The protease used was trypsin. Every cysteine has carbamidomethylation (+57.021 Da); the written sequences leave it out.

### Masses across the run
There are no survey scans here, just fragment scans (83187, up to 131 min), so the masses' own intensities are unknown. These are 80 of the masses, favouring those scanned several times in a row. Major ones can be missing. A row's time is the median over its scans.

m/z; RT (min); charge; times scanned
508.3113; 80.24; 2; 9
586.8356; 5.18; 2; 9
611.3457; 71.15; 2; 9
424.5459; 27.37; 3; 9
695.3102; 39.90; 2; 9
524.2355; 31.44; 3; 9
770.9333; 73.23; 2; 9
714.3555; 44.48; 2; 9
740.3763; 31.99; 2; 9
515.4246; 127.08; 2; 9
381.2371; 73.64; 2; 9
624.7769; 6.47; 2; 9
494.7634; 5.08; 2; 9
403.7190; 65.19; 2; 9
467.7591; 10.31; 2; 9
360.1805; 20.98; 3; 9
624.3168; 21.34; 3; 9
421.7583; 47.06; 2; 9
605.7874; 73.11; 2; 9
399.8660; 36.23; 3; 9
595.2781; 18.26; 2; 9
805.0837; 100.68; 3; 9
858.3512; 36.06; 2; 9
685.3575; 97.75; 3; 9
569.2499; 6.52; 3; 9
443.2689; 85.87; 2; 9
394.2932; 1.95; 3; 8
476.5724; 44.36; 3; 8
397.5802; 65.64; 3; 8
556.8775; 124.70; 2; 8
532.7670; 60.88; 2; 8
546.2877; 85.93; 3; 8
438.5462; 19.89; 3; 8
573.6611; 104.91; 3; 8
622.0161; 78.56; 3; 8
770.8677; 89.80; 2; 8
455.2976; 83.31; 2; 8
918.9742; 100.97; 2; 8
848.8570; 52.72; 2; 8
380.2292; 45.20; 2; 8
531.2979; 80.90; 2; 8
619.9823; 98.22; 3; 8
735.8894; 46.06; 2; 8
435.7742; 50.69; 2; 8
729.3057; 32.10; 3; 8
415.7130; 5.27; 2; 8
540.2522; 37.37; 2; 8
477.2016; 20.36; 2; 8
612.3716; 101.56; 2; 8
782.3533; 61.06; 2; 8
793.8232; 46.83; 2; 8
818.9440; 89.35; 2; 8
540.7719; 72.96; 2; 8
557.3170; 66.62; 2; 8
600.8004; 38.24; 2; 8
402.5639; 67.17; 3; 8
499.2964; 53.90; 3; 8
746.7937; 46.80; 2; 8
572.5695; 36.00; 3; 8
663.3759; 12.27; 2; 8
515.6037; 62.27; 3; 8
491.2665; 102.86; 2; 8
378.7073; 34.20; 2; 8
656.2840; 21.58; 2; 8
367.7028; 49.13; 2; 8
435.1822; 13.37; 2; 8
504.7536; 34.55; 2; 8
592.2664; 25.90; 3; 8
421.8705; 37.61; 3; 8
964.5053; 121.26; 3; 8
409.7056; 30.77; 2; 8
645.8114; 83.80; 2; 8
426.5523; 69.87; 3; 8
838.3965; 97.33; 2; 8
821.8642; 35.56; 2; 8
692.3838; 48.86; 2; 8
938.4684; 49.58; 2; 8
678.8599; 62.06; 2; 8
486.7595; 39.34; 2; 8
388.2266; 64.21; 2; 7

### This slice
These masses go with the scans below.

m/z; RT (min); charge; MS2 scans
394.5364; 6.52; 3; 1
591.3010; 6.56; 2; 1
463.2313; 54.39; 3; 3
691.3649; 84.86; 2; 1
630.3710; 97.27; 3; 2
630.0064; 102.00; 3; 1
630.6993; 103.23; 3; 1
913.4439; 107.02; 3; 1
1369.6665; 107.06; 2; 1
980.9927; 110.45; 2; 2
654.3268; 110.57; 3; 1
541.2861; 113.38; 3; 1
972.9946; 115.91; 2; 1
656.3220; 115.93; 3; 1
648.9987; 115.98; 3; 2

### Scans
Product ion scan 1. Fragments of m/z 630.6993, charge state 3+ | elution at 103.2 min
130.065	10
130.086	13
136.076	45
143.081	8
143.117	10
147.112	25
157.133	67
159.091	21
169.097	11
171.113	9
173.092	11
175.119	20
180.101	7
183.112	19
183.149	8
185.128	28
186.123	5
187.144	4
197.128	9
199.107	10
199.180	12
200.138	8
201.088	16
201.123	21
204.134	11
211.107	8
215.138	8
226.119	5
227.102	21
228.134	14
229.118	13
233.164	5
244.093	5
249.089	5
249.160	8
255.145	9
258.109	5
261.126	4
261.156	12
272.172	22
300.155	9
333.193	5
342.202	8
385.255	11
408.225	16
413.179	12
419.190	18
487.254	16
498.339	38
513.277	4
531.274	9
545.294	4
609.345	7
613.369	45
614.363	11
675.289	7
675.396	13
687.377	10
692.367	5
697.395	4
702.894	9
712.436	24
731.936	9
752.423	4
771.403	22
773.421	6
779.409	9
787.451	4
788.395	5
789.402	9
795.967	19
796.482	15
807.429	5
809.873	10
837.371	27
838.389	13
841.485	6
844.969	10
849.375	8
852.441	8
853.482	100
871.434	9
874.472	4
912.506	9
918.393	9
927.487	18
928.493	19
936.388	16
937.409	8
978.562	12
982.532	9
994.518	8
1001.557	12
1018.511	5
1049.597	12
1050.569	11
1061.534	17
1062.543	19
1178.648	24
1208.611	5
Match: AIN[Deamidated]QIRPLAAEVDLIPR
Certainty: 99%
Peak annotations: {"157.133": "a2", "175.119": "y1", "185.128": "b2", "255.145": "y2-NH3", "272.172": "y2", "300.155": "b3", "342.202": "internal DLI", "385.255": "y3", "498.339": "y4", "513.277": "internal N[Deamidated]QIR", "613.369": "y5", "675.396": "y12^2", "697.395": "b6", "712.436": "y6", "731.936": "y13^2", "787.451": "y14-NH3^2", "795.967": "y14^2", "841.485": "y7", "844.969": "y15-NH3^2", "853.482": "y15^2", "912.506": "y8", "978.562": "b9", "1049.597": "b10", "1178.648": "b11"}

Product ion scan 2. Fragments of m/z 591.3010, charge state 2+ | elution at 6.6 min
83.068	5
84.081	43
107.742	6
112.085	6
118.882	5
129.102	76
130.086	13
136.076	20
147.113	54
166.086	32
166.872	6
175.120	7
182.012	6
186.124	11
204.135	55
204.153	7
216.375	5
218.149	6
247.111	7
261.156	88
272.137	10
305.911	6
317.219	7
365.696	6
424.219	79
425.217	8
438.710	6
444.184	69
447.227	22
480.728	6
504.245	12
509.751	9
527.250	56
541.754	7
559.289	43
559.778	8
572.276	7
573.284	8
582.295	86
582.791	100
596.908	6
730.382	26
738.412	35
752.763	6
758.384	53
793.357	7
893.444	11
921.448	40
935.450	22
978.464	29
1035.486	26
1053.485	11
Match: RDGDKSVYGGK
Certainty: 99%
Peak annotations: {"84.081": "immonium K-NH3", "129.102": "y1-H2O", "130.086": "y1-NH3", "136.076": "immonium Y", "147.113": "y1", "186.124": "y2-H2O", "204.135": "y2", "261.156": "y3", "272.137": "b2", "424.219": "y4", "444.184": "b4", "447.227": "y9-NH3^2", "480.728": "b9-H2O^2", "504.245": "y10-H2O^2", "572.276": "b5", "582.295": "p-H2O^2", "582.791": "p-NH3^2", "730.382": "a7", "738.412": "y7", "758.384": "b7", "893.444": "y9-NH3", "921.448": "b8", "978.464": "b9", "1035.486": "b10"}

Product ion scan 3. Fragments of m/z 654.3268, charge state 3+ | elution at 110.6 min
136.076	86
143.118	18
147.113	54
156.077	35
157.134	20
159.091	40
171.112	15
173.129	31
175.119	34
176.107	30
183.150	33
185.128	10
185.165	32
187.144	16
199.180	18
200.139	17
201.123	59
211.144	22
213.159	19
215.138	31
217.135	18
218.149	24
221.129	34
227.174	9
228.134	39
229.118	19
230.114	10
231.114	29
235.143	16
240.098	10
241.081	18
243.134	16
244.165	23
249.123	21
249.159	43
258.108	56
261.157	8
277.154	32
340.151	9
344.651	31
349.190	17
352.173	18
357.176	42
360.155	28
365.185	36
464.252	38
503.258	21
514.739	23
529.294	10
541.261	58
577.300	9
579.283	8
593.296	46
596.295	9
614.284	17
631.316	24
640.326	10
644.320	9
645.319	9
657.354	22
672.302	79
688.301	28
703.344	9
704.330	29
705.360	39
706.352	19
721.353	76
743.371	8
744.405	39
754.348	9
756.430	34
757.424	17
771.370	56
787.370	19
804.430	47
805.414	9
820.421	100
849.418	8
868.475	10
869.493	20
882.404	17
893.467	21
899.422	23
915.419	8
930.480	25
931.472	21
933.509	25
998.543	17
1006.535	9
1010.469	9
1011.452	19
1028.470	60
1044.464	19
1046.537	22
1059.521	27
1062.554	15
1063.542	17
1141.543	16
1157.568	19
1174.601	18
Match: PISENMVQEIVQEVM[Oxidation]AK
Certainty: 99%
Peak annotations: {"147.113": "y1", "183.150": "a2", "200.139": "y2-H2O", "201.123": "y2-NH3", "211.144": "b2", "218.149": "y2", "352.173": "y6-H2O^2", "357.176": "internal VQE", "365.185": "y3", "464.252": "y4", "529.294": "y5-CH4SO", "541.261": "b5", "593.296": "y5", "657.354": "y6-CH4SO", "672.302": "b6", "703.344": "y6-H2O", "704.330": "y6-NH3", "721.353": "y6", "743.371": "a7", "754.348": "b7-NH3", "771.370": "b7", "820.421": "y7", "882.404": "b8-NH3", "899.422": "b8", "933.509": "y8", "1010.469": "b9-H2O", "1011.452": "b9-NH3", "1028.470": "b9", "1062.554": "y9"}
Probably co-isolated: FTEWIQSFLH, 2+, precursor 654.33. Ions: y1 156.077, b2 249.123, y4 503.258, y5 631.316, y6 744.405, y7 930.480, y8 1059.521

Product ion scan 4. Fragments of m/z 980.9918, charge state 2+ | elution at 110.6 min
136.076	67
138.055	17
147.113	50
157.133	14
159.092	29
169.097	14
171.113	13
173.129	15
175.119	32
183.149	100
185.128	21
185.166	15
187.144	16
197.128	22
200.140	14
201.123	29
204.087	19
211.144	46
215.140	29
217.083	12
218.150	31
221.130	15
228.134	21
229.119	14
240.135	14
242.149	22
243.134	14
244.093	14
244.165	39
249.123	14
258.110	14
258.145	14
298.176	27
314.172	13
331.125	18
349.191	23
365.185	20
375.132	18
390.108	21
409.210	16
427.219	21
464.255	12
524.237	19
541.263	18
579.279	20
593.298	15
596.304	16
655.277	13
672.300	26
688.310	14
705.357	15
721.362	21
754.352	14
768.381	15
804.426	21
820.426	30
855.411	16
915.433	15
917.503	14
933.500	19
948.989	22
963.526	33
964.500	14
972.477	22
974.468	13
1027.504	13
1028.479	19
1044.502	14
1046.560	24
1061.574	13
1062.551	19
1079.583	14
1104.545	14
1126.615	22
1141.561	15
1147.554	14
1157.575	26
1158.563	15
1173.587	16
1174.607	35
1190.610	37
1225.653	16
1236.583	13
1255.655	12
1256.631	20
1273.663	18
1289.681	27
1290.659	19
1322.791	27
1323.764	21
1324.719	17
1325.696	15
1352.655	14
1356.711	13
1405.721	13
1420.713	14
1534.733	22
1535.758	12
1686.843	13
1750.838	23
Same neutral mass as scan 3, in a different charge state and at about the same time. The peaks in common include that scan's y2, y3, y4, y5, y6, y7, y8 and y9.
Match: PISENMVQEIVQEVM[Oxidation]AK
Certainty: 99%
Peak annotations: {"147.113": "y1", "183.149": "a2", "200.140": "y2-H2O", "201.123": "y2-NH3", "211.144": "b2", "218.150": "y2", "298.176": "b3", "331.125": "internal SEN", "365.185": "y3", "375.132": "internal ENM", "409.210": "b4-H2O", "427.219": "b4", "464.255": "y4", "524.237": "b5-NH3", "541.263": "b5", "593.298": "y5", "655.277": "b6-NH3", "672.300": "b6", "721.362": "y6", "754.352": "b7-NH3", "820.426": "y7", "933.500": "y8", "948.989": "p-CH4SO^2", "972.477": "p-NH3^2", "1028.479": "b9", "1062.551": "y9", "1126.615": "y10-CH4SO", "1141.561": "b10", "1173.587": "y10-NH3", "1190.610": "y10", "1289.681": "y11", "1420.713": "y12", "1686.843": "y15-CH4SO", "1750.838": "y15"}

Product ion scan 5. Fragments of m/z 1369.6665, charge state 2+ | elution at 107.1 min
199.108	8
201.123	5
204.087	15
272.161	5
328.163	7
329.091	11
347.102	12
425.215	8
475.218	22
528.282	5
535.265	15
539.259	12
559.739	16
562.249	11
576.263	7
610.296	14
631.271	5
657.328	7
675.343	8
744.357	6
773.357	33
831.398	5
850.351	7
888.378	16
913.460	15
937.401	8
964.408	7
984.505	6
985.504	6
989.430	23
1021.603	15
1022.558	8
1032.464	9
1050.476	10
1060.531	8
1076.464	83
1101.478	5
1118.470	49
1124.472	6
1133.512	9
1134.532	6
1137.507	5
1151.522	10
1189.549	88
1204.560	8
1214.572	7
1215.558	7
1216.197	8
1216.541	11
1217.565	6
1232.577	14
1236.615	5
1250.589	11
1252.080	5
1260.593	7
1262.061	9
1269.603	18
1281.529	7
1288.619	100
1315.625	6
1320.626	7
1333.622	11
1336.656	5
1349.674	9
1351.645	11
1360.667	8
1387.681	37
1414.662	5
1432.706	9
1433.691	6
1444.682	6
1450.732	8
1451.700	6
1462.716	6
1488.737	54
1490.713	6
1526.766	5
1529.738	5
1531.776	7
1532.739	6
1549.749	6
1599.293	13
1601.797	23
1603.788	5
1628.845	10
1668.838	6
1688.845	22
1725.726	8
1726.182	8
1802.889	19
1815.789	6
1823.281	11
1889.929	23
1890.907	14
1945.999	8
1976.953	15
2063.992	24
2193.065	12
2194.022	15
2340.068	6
Match: VTPTFESSSNSLTVVLSTDYANSYR
Certainty: 99%
Peak annotations: {"199.108": "internal TP", "201.123": "b2", "425.215": "y3", "475.218": "internal PTFE", "528.282": "b5-H2O", "539.259": "y4", "562.249": "internal PTFES", "610.296": "y5", "657.328": "b6-H2O", "675.343": "b6", "744.357": "b7-H2O", "773.357": "y6", "831.398": "b8-H2O", "888.378": "y7", "989.430": "y8", "1032.464": "b10-H2O", "1050.476": "b10", "1076.464": "y9", "1137.507": "b11", "1189.549": "y10", "1232.577": "b12-H2O", "1250.589": "b12", "1260.593": "y23-H2O^2", "1269.603": "y23^2", "1288.619": "y11", "1333.622": "b13-H2O", "1351.645": "b13", "1360.667": "p-H2O^2", "1387.681": "y12", "1432.706": "b14-H2O", "1433.691": "b14-NH3", "1488.737": "y13", "1531.776": "b15-H2O", "1532.739": "b15-NH3", "1601.797": "y14", "1688.845": "y15", "1802.889": "y16", "1889.929": "y17", "1976.953": "y18", "2063.992": "y19"}

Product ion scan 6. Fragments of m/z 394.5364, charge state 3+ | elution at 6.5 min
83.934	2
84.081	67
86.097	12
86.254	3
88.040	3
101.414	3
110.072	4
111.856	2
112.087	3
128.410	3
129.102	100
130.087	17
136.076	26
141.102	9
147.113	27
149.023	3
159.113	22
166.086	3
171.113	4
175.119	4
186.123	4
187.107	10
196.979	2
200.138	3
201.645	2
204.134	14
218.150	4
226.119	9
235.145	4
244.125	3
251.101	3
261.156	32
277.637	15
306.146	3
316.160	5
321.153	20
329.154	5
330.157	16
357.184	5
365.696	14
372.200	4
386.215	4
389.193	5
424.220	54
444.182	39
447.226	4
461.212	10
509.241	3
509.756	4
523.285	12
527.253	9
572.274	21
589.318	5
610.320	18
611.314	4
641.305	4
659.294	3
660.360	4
The same neutral mass as scan 2, in a different charge state and at about the same time. Shared peaks include that scan's b4, b5, y1, y2, y3 and y4.
Match: RDGDKSVYGGK
Certainty: 99%
Peak annotations: {"84.081": "immonium K-NH3", "88.040": "immonium D", "112.087": "immonium R-NH3", "129.102": "y1-H2O", "130.087": "y1-NH3", "136.076": "immonium Y", "147.113": "y1", "186.123": "y2-H2O", "187.107": "y2-NH3", "204.134": "y2", "244.125": "y3-NH3", "261.156": "y3", "277.637": "b5-H2O^2", "321.153": "b6-H2O^2", "329.154": "b3", "330.157": "b6^2", "424.220": "y4", "444.182": "b4", "447.226": "y9-NH3^2", "509.241": "b10-H2O^2", "523.285": "y5", "572.274": "b5", "610.320": "y6", "641.305": "b6-H2O"}

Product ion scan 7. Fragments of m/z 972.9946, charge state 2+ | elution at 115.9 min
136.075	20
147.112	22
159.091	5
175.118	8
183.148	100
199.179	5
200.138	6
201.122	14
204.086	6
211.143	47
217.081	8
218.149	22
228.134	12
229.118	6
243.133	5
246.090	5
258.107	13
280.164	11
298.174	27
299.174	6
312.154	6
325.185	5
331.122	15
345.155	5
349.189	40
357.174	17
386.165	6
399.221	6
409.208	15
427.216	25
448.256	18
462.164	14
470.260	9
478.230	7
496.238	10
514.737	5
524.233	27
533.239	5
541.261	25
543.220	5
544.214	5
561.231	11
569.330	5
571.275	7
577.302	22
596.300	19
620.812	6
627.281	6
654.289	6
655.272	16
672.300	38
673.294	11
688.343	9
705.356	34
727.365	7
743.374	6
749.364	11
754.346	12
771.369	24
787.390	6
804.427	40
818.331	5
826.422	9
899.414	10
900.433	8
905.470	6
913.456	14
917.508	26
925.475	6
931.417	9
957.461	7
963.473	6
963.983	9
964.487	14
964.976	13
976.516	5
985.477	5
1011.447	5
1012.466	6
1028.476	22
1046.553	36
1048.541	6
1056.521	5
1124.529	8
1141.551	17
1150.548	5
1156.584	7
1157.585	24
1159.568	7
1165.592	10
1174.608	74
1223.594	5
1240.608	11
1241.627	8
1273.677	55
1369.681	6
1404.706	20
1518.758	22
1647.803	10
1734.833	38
Compared with scan 3, this peptide measures about 15.98 Da lighter. Shared peaks include scan 3's b2, b5, b6, b7, b9, y1 and y2. Moved by the same mass: scan 3's y5 to 577.302, y6 to 705.356, y7 to 804.427, y8 to 917.508, y9 to 1046.553.
Match: PISENMVQEIVQEVMAK
Certainty: 99%
Peak annotations: {"147.112": "y1", "183.148": "a2", "200.138": "y2-H2O", "201.122": "y2-NH3", "211.143": "b2", "217.081": "internal SE", "218.149": "y2", "228.134": "internal VQ", "229.118": "internal EV", "243.133": "internal EI", "246.090": "internal NM", "258.107": "internal QE", "280.164": "b3-H2O", "298.174": "b3", "331.122": "internal SEN", "345.155": "internal NMV", "349.189": "y3", "357.174": "internal VQE", "399.221": "a4", "409.208": "b4-H2O", "427.216": "b4", "448.256": "y4", "462.164": "internal SENM", "470.260": "internal VQEI", "524.233": "b5-NH3", "541.261": "b5", "577.302": "y5", "654.289": "b6-H2O", "655.272": "b6-NH3", "672.300": "b6", "705.356": "y6", "743.374": "a7", "754.346": "b7-NH3", "771.369": "b7", "804.427": "y7", "917.508": "y8", "963.983": "p-H2O^2", "964.487": "p-H2O^2 13C", "1011.447": "b9-NH3", "1028.476": "b9", "1046.553": "y9", "1124.529": "b10-NH3", "1141.551": "b10", "1157.585": "y10-NH3", "1174.608": "y10", "1223.594": "b11-NH3", "1240.608": "b11", "1273.677": "y11", "1404.706": "y12", "1518.758": "y13", "1647.803": "y14", "1734.833": "y15"}

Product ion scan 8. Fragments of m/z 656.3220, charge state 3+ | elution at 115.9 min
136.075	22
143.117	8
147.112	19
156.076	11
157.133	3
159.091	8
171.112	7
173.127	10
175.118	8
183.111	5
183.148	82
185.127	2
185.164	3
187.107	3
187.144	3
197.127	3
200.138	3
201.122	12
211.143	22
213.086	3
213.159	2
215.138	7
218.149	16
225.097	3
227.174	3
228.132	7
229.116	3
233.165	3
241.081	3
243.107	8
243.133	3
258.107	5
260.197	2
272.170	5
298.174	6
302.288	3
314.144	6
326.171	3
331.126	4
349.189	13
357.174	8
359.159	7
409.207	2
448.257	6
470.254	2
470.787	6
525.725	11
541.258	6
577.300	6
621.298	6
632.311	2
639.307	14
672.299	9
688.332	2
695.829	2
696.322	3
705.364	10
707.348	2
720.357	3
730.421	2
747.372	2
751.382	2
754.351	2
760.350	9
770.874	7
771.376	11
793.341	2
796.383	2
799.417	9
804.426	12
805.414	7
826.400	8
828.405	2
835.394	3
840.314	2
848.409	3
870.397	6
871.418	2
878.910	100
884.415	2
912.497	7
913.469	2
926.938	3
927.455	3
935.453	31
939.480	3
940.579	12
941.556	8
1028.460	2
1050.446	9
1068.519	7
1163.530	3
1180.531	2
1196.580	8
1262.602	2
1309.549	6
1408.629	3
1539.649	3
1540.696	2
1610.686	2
Match: no confident match

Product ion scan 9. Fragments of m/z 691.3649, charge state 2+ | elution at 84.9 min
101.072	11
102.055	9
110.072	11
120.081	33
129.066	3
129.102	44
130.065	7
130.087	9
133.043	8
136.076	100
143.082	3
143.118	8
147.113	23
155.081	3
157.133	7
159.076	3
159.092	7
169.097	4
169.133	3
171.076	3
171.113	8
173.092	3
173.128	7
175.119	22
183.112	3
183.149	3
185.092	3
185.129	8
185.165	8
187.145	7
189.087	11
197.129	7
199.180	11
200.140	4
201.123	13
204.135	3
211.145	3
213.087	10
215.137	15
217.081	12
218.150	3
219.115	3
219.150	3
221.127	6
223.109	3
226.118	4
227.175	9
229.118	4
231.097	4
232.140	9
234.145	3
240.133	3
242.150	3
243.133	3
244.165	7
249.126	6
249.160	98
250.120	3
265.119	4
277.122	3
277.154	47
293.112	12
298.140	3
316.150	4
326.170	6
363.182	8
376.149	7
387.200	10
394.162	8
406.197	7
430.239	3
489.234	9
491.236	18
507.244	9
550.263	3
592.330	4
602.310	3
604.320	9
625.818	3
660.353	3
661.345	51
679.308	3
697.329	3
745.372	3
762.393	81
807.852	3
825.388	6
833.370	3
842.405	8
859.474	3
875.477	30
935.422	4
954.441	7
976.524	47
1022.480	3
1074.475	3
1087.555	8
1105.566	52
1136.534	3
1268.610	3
Match: LYETLTGIQMGR
Certainty: 90%
Peak annotations: {"101.072": "immonium Q", "102.055": "immonium E", "136.076": "immonium Y", "143.118": "internal GI-CO", "159.076": "internal TG", "171.113": "internal GI", "175.119": "y1", "187.145": "internal TL-CO", "197.129": "internal TL-H2O", "213.087": "internal ET-H2O", "215.137": "internal TL", "231.097": "internal ET", "232.140": "y2", "242.150": "internal IQ", "249.160": "a2", "265.119": "internal YE-CO", "277.154": "b2", "293.112": "internal YE", "363.182": "y3", "376.149": "internal YET-H2O", "394.162": "internal YET", "406.197": "b3", "489.234": "b4-H2O", "491.236": "y4", "507.244": "b4", "604.320": "y5", "625.818": "y11-H2O^2", "661.345": "y6", "745.372": "y7-NH3", "762.393": "y7", "875.477": "y8", "976.524": "y9", "1087.555": "y10-H2O", "1105.566": "y10"}

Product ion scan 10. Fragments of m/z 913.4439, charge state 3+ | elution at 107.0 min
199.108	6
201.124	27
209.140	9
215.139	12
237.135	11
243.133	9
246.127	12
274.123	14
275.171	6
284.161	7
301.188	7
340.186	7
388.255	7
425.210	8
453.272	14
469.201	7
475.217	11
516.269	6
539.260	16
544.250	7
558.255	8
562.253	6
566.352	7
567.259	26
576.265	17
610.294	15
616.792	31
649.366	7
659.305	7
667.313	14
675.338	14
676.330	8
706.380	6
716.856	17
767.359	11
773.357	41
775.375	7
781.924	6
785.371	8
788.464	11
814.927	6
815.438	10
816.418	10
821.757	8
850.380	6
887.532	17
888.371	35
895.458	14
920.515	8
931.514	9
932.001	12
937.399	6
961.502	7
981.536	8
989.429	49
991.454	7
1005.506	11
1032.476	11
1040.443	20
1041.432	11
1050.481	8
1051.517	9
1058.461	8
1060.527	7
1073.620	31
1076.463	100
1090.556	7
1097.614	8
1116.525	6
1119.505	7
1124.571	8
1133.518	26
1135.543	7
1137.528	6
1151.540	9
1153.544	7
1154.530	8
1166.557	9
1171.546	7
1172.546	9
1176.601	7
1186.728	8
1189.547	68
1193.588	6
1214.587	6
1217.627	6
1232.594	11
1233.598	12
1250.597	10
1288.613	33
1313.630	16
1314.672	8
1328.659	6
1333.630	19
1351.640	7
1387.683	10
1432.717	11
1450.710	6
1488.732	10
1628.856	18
Same neutral mass as scan 5, in a different charge state and at about the same time. Recurring here: scan 5's y6, y7, y8, y9, y10, y11, y12 and y13.
Match: VTPTFESSSNSLTVVLSTDYANSYR
Certainty: 99%
Peak annotations: {"199.108": "internal TP", "201.124": "b2", "215.139": "internal LT", "425.210": "y3", "475.217": "internal PTFE", "539.260": "y4", "562.253": "internal PTFES", "610.294": "y5", "675.338": "b6", "773.357": "y6", "888.371": "y7", "989.429": "y8", "1032.476": "b10-H2O", "1050.481": "b10", "1058.461": "y9-H2O", "1076.463": "y9", "1119.505": "b11-H2O", "1171.546": "y10-H2O", "1172.546": "y10-H2O 13C", "1189.547": "y10", "1232.594": "b12-H2O", "1233.598": "b12-H2O 13C", "1250.597": "b12", "1288.613": "y11", "1333.630": "b13-H2O", "1351.640": "b13", "1387.683": "y12", "1432.717": "b14-H2O", "1450.710": "b14", "1488.732": "y13"}

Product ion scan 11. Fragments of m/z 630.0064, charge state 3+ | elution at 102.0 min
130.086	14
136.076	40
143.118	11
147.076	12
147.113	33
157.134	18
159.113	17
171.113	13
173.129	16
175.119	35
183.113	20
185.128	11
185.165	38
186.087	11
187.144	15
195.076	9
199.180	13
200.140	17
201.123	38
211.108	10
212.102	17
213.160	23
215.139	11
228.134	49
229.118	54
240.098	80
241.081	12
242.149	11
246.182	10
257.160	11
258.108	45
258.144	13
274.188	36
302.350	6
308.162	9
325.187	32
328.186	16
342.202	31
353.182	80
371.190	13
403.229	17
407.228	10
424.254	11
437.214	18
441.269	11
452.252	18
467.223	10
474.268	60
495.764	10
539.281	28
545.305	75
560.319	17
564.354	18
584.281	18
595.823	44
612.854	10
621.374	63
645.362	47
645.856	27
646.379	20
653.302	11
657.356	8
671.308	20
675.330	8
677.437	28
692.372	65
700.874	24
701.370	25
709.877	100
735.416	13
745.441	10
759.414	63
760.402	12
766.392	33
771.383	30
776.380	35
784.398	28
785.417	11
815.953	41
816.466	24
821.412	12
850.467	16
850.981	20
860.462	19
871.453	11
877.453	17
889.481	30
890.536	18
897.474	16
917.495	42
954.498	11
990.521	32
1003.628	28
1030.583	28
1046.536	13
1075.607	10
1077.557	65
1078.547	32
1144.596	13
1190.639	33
Match: EQLVEVLSTLTDREQK
Certainty: 99%
Peak annotations: {"130.086": "y1-NH3", "147.113": "y1", "240.098": "b2-H2O", "241.081": "b2-NH3", "257.160": "y2-H2O", "258.108": "b2", "258.144": "y2-NH3", "328.186": "internal VEV", "342.202": "internal LVE", "353.182": "b3-H2O", "371.190": "b3", "441.269": "internal LVEV", "452.252": "b4-H2O", "495.764": "y8^2", "539.281": "y9^2", "560.319": "y4", "595.823": "y10^2", "645.362": "y11^2", "700.874": "y12-H2O^2", "701.370": "y12-NH3^2", "709.877": "y12^2", "759.414": "y13^2", "815.953": "y14^2", "871.453": "b15^2", "889.481": "y7", "990.521": "y8", "1077.557": "y9", "1190.639": "y10"}

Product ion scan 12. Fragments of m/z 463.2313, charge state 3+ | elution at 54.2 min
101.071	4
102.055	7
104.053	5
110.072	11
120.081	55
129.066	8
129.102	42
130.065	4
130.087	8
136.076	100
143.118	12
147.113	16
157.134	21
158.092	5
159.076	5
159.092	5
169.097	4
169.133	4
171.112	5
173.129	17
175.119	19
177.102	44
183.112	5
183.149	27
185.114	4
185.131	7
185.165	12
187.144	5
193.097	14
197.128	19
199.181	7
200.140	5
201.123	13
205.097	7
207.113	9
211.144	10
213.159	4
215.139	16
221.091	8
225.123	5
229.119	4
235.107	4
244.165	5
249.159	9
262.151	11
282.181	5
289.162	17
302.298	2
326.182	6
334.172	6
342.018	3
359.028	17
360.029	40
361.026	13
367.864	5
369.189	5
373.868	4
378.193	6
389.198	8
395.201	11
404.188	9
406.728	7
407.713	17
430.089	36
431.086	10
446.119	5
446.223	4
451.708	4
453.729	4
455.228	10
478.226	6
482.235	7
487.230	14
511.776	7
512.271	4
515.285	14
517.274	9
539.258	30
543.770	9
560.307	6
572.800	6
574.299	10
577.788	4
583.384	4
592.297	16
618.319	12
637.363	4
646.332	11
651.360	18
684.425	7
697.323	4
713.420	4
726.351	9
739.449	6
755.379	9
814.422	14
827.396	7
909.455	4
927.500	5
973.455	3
Match: GFPIAM[Oxidation]HTLDGGR
Certainty: 99%
Peak annotations: {"104.053": "immonium M", "110.072": "immonium H", "120.081": "immonium F", "158.092": "y1-NH3", "175.119": "y1", "177.102": "a2", "205.097": "b2", "282.181": "internal PIA", "289.162": "y3", "369.189": "y7-H2O^2", "378.193": "y7^2", "395.201": "y11^3", "404.188": "y4", "451.708": "y8^2", "455.228": "y9-CH4SO^2", "478.226": "y9-H2O^2", "487.230": "y9^2", "511.776": "y10-CH4SO^2", "517.274": "y5", "543.770": "y10^2", "592.297": "y11^2", "618.319": "y6", "755.379": "y7", "909.455": "y9-CH4SO", "973.455": "y9"}

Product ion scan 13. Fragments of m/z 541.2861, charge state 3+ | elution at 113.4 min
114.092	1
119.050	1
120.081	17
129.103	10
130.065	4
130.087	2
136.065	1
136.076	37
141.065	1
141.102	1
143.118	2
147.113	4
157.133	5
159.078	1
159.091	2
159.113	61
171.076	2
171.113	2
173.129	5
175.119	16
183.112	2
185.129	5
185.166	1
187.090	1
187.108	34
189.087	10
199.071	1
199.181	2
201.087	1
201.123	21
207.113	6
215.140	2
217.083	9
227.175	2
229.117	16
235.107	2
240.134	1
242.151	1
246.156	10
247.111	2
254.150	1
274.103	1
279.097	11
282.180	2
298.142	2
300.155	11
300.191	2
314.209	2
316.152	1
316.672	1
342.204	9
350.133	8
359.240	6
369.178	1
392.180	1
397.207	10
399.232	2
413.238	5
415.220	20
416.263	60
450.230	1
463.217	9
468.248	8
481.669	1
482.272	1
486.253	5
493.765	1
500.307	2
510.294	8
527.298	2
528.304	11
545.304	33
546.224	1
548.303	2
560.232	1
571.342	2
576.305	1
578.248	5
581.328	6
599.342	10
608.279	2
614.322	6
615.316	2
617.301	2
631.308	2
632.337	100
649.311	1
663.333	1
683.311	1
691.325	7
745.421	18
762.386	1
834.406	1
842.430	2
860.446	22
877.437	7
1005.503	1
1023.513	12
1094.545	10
Match: SVIDIAYDISEGLAR
Certainty: 99%
Peak annotations: {"136.076": "immonium Y", "143.118": "internal GL-CO", "157.133": "internal IA-CO", "159.113": "a2", "171.113": "internal GL", "173.129": "internal IS-CO", "175.119": "y1", "183.112": "internal IS-H2O", "185.129": "internal IA", "187.108": "b2", "189.087": "internal SE-CO", "199.071": "internal SE-H2O", "201.123": "internal IS", "207.113": "internal AY-CO", "217.083": "internal SE", "229.117": "internal ID", "235.107": "internal AY", "242.151": "internal GLA", "246.156": "y2", "274.103": "internal SEG", "279.097": "internal YD", "282.180": "b3-H2O", "298.142": "internal DIS-H2O", "300.155": "internal DIA", "300.191": "b3", "316.152": "internal DIS", "316.672": "y6^2", "342.204": "internal IDI", "350.133": "internal AYD", "359.240": "y3", "392.180": "internal YDI", "397.207": "b4-H2O", "399.232": "y4-NH3", "413.238": "internal IDIA", "415.220": "b4", "416.263": "y4", "463.217": "internal DIAY", "500.307": "a5", "510.294": "b5-H2O", "527.298": "y5-H2O", "528.304": "b5", "545.304": "y5", "571.342": "a6", "581.328": "b6-H2O", "599.342": "b6", "614.322": "y6-H2O", "615.316": "y6-NH3", "632.337": "y6", "745.421": "y7", "842.430": "y8-H2O", "860.446": "y8", "877.437": "b8", "1005.503": "y9-H2O", "1023.513": "y9", "1094.545": "y10"}

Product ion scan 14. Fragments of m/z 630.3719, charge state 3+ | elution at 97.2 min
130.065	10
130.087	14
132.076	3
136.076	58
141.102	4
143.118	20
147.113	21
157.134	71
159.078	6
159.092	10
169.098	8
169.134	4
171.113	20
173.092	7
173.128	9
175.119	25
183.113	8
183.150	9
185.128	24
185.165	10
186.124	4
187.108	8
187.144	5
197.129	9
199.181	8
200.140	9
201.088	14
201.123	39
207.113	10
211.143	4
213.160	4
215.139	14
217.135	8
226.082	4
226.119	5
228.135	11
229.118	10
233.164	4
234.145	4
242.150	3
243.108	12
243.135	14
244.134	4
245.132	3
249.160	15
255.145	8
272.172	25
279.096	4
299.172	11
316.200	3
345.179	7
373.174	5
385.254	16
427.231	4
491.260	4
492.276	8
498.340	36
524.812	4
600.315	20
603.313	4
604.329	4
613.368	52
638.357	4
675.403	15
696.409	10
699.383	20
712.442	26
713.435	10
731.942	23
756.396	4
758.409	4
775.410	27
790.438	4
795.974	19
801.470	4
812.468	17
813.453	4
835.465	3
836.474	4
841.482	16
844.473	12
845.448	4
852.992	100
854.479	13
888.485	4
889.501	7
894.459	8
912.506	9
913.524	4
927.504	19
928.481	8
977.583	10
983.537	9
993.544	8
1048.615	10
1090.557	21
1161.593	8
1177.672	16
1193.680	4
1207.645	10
Relative to scan 1, the neutral mass is about 0.98 Da lighter. The peaks in common include that scan's y4, y5, y6, y7, y8, y12^2, y13^2 and y14^2. Moved by the same mass: scan 1's b3 to 299.172, b6 to 696.409, b9 to 977.583, b10 to 1048.615, b11 to 1177.672.
Match: AINQIRPLAAEVDLIPR
Certainty: 99%
Peak annotations: {"157.134": "a2", "173.092": "internal AE-CO", "175.119": "y1", "183.150": "internal PL-CO", "185.128": "b2", "200.140": "internal IN-CO", "201.088": "internal AE", "201.123": "internal EV-CO", "211.143": "internal PL", "228.135": "internal IN", "229.118": "internal EV", "242.150": "internal QI", "243.108": "internal NQ", "255.145": "y2-NH3", "272.172": "y2", "299.172": "b3", "385.254": "y3", "427.231": "b4", "492.276": "y9^2", "498.340": "y4", "524.812": "b10^2", "613.368": "y5", "675.403": "y12^2", "696.409": "b6", "712.442": "y6", "731.942": "y13^2", "795.974": "y14^2", "841.482": "y7", "844.473": "y15-NH3^2", "852.992": "y15^2", "912.506": "y8", "977.583": "b9", "983.537": "y9", "1048.615": "b10", "1177.672": "b11", "1193.680": "y11"}

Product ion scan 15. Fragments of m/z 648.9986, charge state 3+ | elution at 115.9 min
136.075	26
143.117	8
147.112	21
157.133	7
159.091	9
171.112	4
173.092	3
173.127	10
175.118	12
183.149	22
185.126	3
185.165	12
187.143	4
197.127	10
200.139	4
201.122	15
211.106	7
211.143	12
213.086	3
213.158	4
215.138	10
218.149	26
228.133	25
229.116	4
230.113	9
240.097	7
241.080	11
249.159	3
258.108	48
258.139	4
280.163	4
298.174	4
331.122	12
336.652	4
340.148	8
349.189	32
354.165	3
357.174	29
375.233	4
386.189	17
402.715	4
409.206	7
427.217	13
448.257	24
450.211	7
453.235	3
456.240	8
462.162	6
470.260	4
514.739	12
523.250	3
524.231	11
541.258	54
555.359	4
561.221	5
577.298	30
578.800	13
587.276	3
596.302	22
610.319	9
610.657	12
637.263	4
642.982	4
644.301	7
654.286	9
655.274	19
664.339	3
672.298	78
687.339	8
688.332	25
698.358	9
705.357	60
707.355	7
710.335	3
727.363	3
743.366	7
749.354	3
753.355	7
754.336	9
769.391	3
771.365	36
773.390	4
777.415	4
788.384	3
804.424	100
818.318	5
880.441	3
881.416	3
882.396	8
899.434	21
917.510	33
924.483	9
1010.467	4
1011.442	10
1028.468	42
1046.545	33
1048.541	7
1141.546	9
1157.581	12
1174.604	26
The same neutral mass as scan 7, in a different charge state and at about the same time. Recurring here: that scan's y3, y4, y5, y6, y7, y8, y9 and y10.
Match: PISENMVQEIVQEVMAK
Certainty: 99%
Peak annotations: {"147.112": "y1", "183.149": "a2", "185.165": "internal IV-CO", "200.139": "y2-H2O", "201.122": "y2-NH3", "211.106": "internal EV-H2O", "211.143": "b2", "213.158": "internal IV", "218.149": "y2", "228.133": "internal VQ", "229.116": "internal EV", "230.113": "internal QE-CO", "240.097": "internal QE-H2O", "258.108": "internal QE", "280.163": "b3-H2O", "298.174": "b3", "331.122": "internal SEN", "349.189": "y3", "357.174": "internal VQE", "402.715": "y7^2", "409.206": "b4-H2O", "427.217": "b4", "448.257": "y4", "456.240": "internal VQEV", "462.162": "internal SENM", "470.260": "internal VQEI", "523.250": "b5-H2O", "524.231": "b5-NH3", "541.258": "b5", "577.298": "y5", "578.800": "y10-H2O^2", "644.301": "a6", "654.286": "b6-H2O", "655.274": "b6-NH3", "672.298": "b6", "687.339": "y6-H2O", "688.332": "y6-NH3", "705.357": "y6", "753.355": "b7-H2O", "754.336": "b7-NH3", "771.365": "b7", "804.424": "y7", "881.416": "b8-H2O", "882.396": "b8-NH3", "899.434": "b8", "917.510": "y8", "1011.442": "b9-NH3", "1028.468": "b9", "1046.545": "y9", "1141.546": "b10", "1157.581": "y10-NH3", "1174.604": "y10"}

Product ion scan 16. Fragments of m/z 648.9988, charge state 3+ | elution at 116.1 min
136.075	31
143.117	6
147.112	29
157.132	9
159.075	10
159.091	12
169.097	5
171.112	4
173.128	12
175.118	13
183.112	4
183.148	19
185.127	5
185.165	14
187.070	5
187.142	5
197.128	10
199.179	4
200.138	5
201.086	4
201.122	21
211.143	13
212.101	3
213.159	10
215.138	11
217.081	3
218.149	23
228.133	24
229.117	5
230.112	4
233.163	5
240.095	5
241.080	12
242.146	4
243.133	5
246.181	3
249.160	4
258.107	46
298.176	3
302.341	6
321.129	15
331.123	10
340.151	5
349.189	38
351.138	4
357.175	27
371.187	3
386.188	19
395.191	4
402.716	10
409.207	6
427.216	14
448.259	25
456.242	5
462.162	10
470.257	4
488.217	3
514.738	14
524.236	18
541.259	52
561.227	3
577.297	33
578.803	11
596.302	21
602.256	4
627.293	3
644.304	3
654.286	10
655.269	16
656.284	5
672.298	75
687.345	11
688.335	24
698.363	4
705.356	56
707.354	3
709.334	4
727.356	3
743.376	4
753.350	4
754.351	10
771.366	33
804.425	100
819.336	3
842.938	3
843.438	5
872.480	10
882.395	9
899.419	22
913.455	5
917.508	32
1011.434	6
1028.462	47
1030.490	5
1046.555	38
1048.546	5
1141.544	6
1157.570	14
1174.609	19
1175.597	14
Same neutral mass as scan 7, at another charge and at about the same time. Shared peaks include that scan's y3, y4, y5, y6, y7, y8, y9 and y10.
Match: PISENMVQEIVQEVMAK
Certainty: 99%
Peak annotations: {"147.112": "y1", "183.148": "a2", "185.165": "internal IV-CO", "200.138": "y2-H2O", "201.122": "y2-NH3", "211.143": "b2", "213.159": "internal IV", "215.138": "internal EI-CO", "217.081": "internal SE", "218.149": "y2", "228.133": "internal VQ", "229.117": "internal EV", "230.112": "internal QE-CO", "240.095": "internal QE-H2O", "243.133": "internal EI", "258.107": "internal QE", "298.176": "b3", "331.123": "internal SEN", "349.189": "y3", "357.175": "internal VQE", "402.716": "y7^2", "409.207": "b4-H2O", "427.216": "b4", "448.259": "y4", "456.242": "internal VQEV", "462.162": "internal SENM", "470.257": "internal VQEI", "488.217": "internal MVQE", "524.236": "b5-NH3", "541.259": "b5", "577.297": "y5", "578.803": "y10-H2O^2", "644.304": "a6", "654.286": "b6-H2O", "655.269": "b6-NH3", "672.298": "b6", "687.345": "y6-H2O", "688.335": "y6-NH3", "705.356": "y6", "743.376": "a7", "753.350": "b7-H2O", "771.366": "b7", "804.425": "y7", "882.395": "b8-NH3", "899.419": "b8", "917.508": "y8", "1011.434": "b9-NH3", "1028.462": "b9", "1046.555": "y9", "1141.544": "b10", "1157.570": "y10-NH3", "1174.609": "y10"}

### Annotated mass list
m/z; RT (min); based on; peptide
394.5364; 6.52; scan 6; RDGDKSVYGGK
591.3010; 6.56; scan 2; RDGDKSVYGGK
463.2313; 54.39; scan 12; GFPIAM[Oxidation]HTLDGGR
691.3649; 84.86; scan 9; LYETLTGIQMGR
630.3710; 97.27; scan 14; AINQIRPLAAEVDLIPR
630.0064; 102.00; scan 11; EQLVEVLSTLTDREQK
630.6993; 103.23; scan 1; AIN[Deamidated]QIRPLAAEVDLIPR
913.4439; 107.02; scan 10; VTPTFESSSNSLTVVLSTDYANSYR
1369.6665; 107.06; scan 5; VTPTFESSSNSLTVVLSTDYANSYR
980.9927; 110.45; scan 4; PISENMVQEIVQEVM[Oxidation]AK
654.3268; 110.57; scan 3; PISENMVQEIVQEVM[Oxidation]AK
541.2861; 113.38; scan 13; SVIDIAYDISEGLAR
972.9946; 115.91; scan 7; PISENMVQEIVQEVMAK
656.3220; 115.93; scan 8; unassigned
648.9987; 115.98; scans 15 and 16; PISENMVQEIVQEVMAK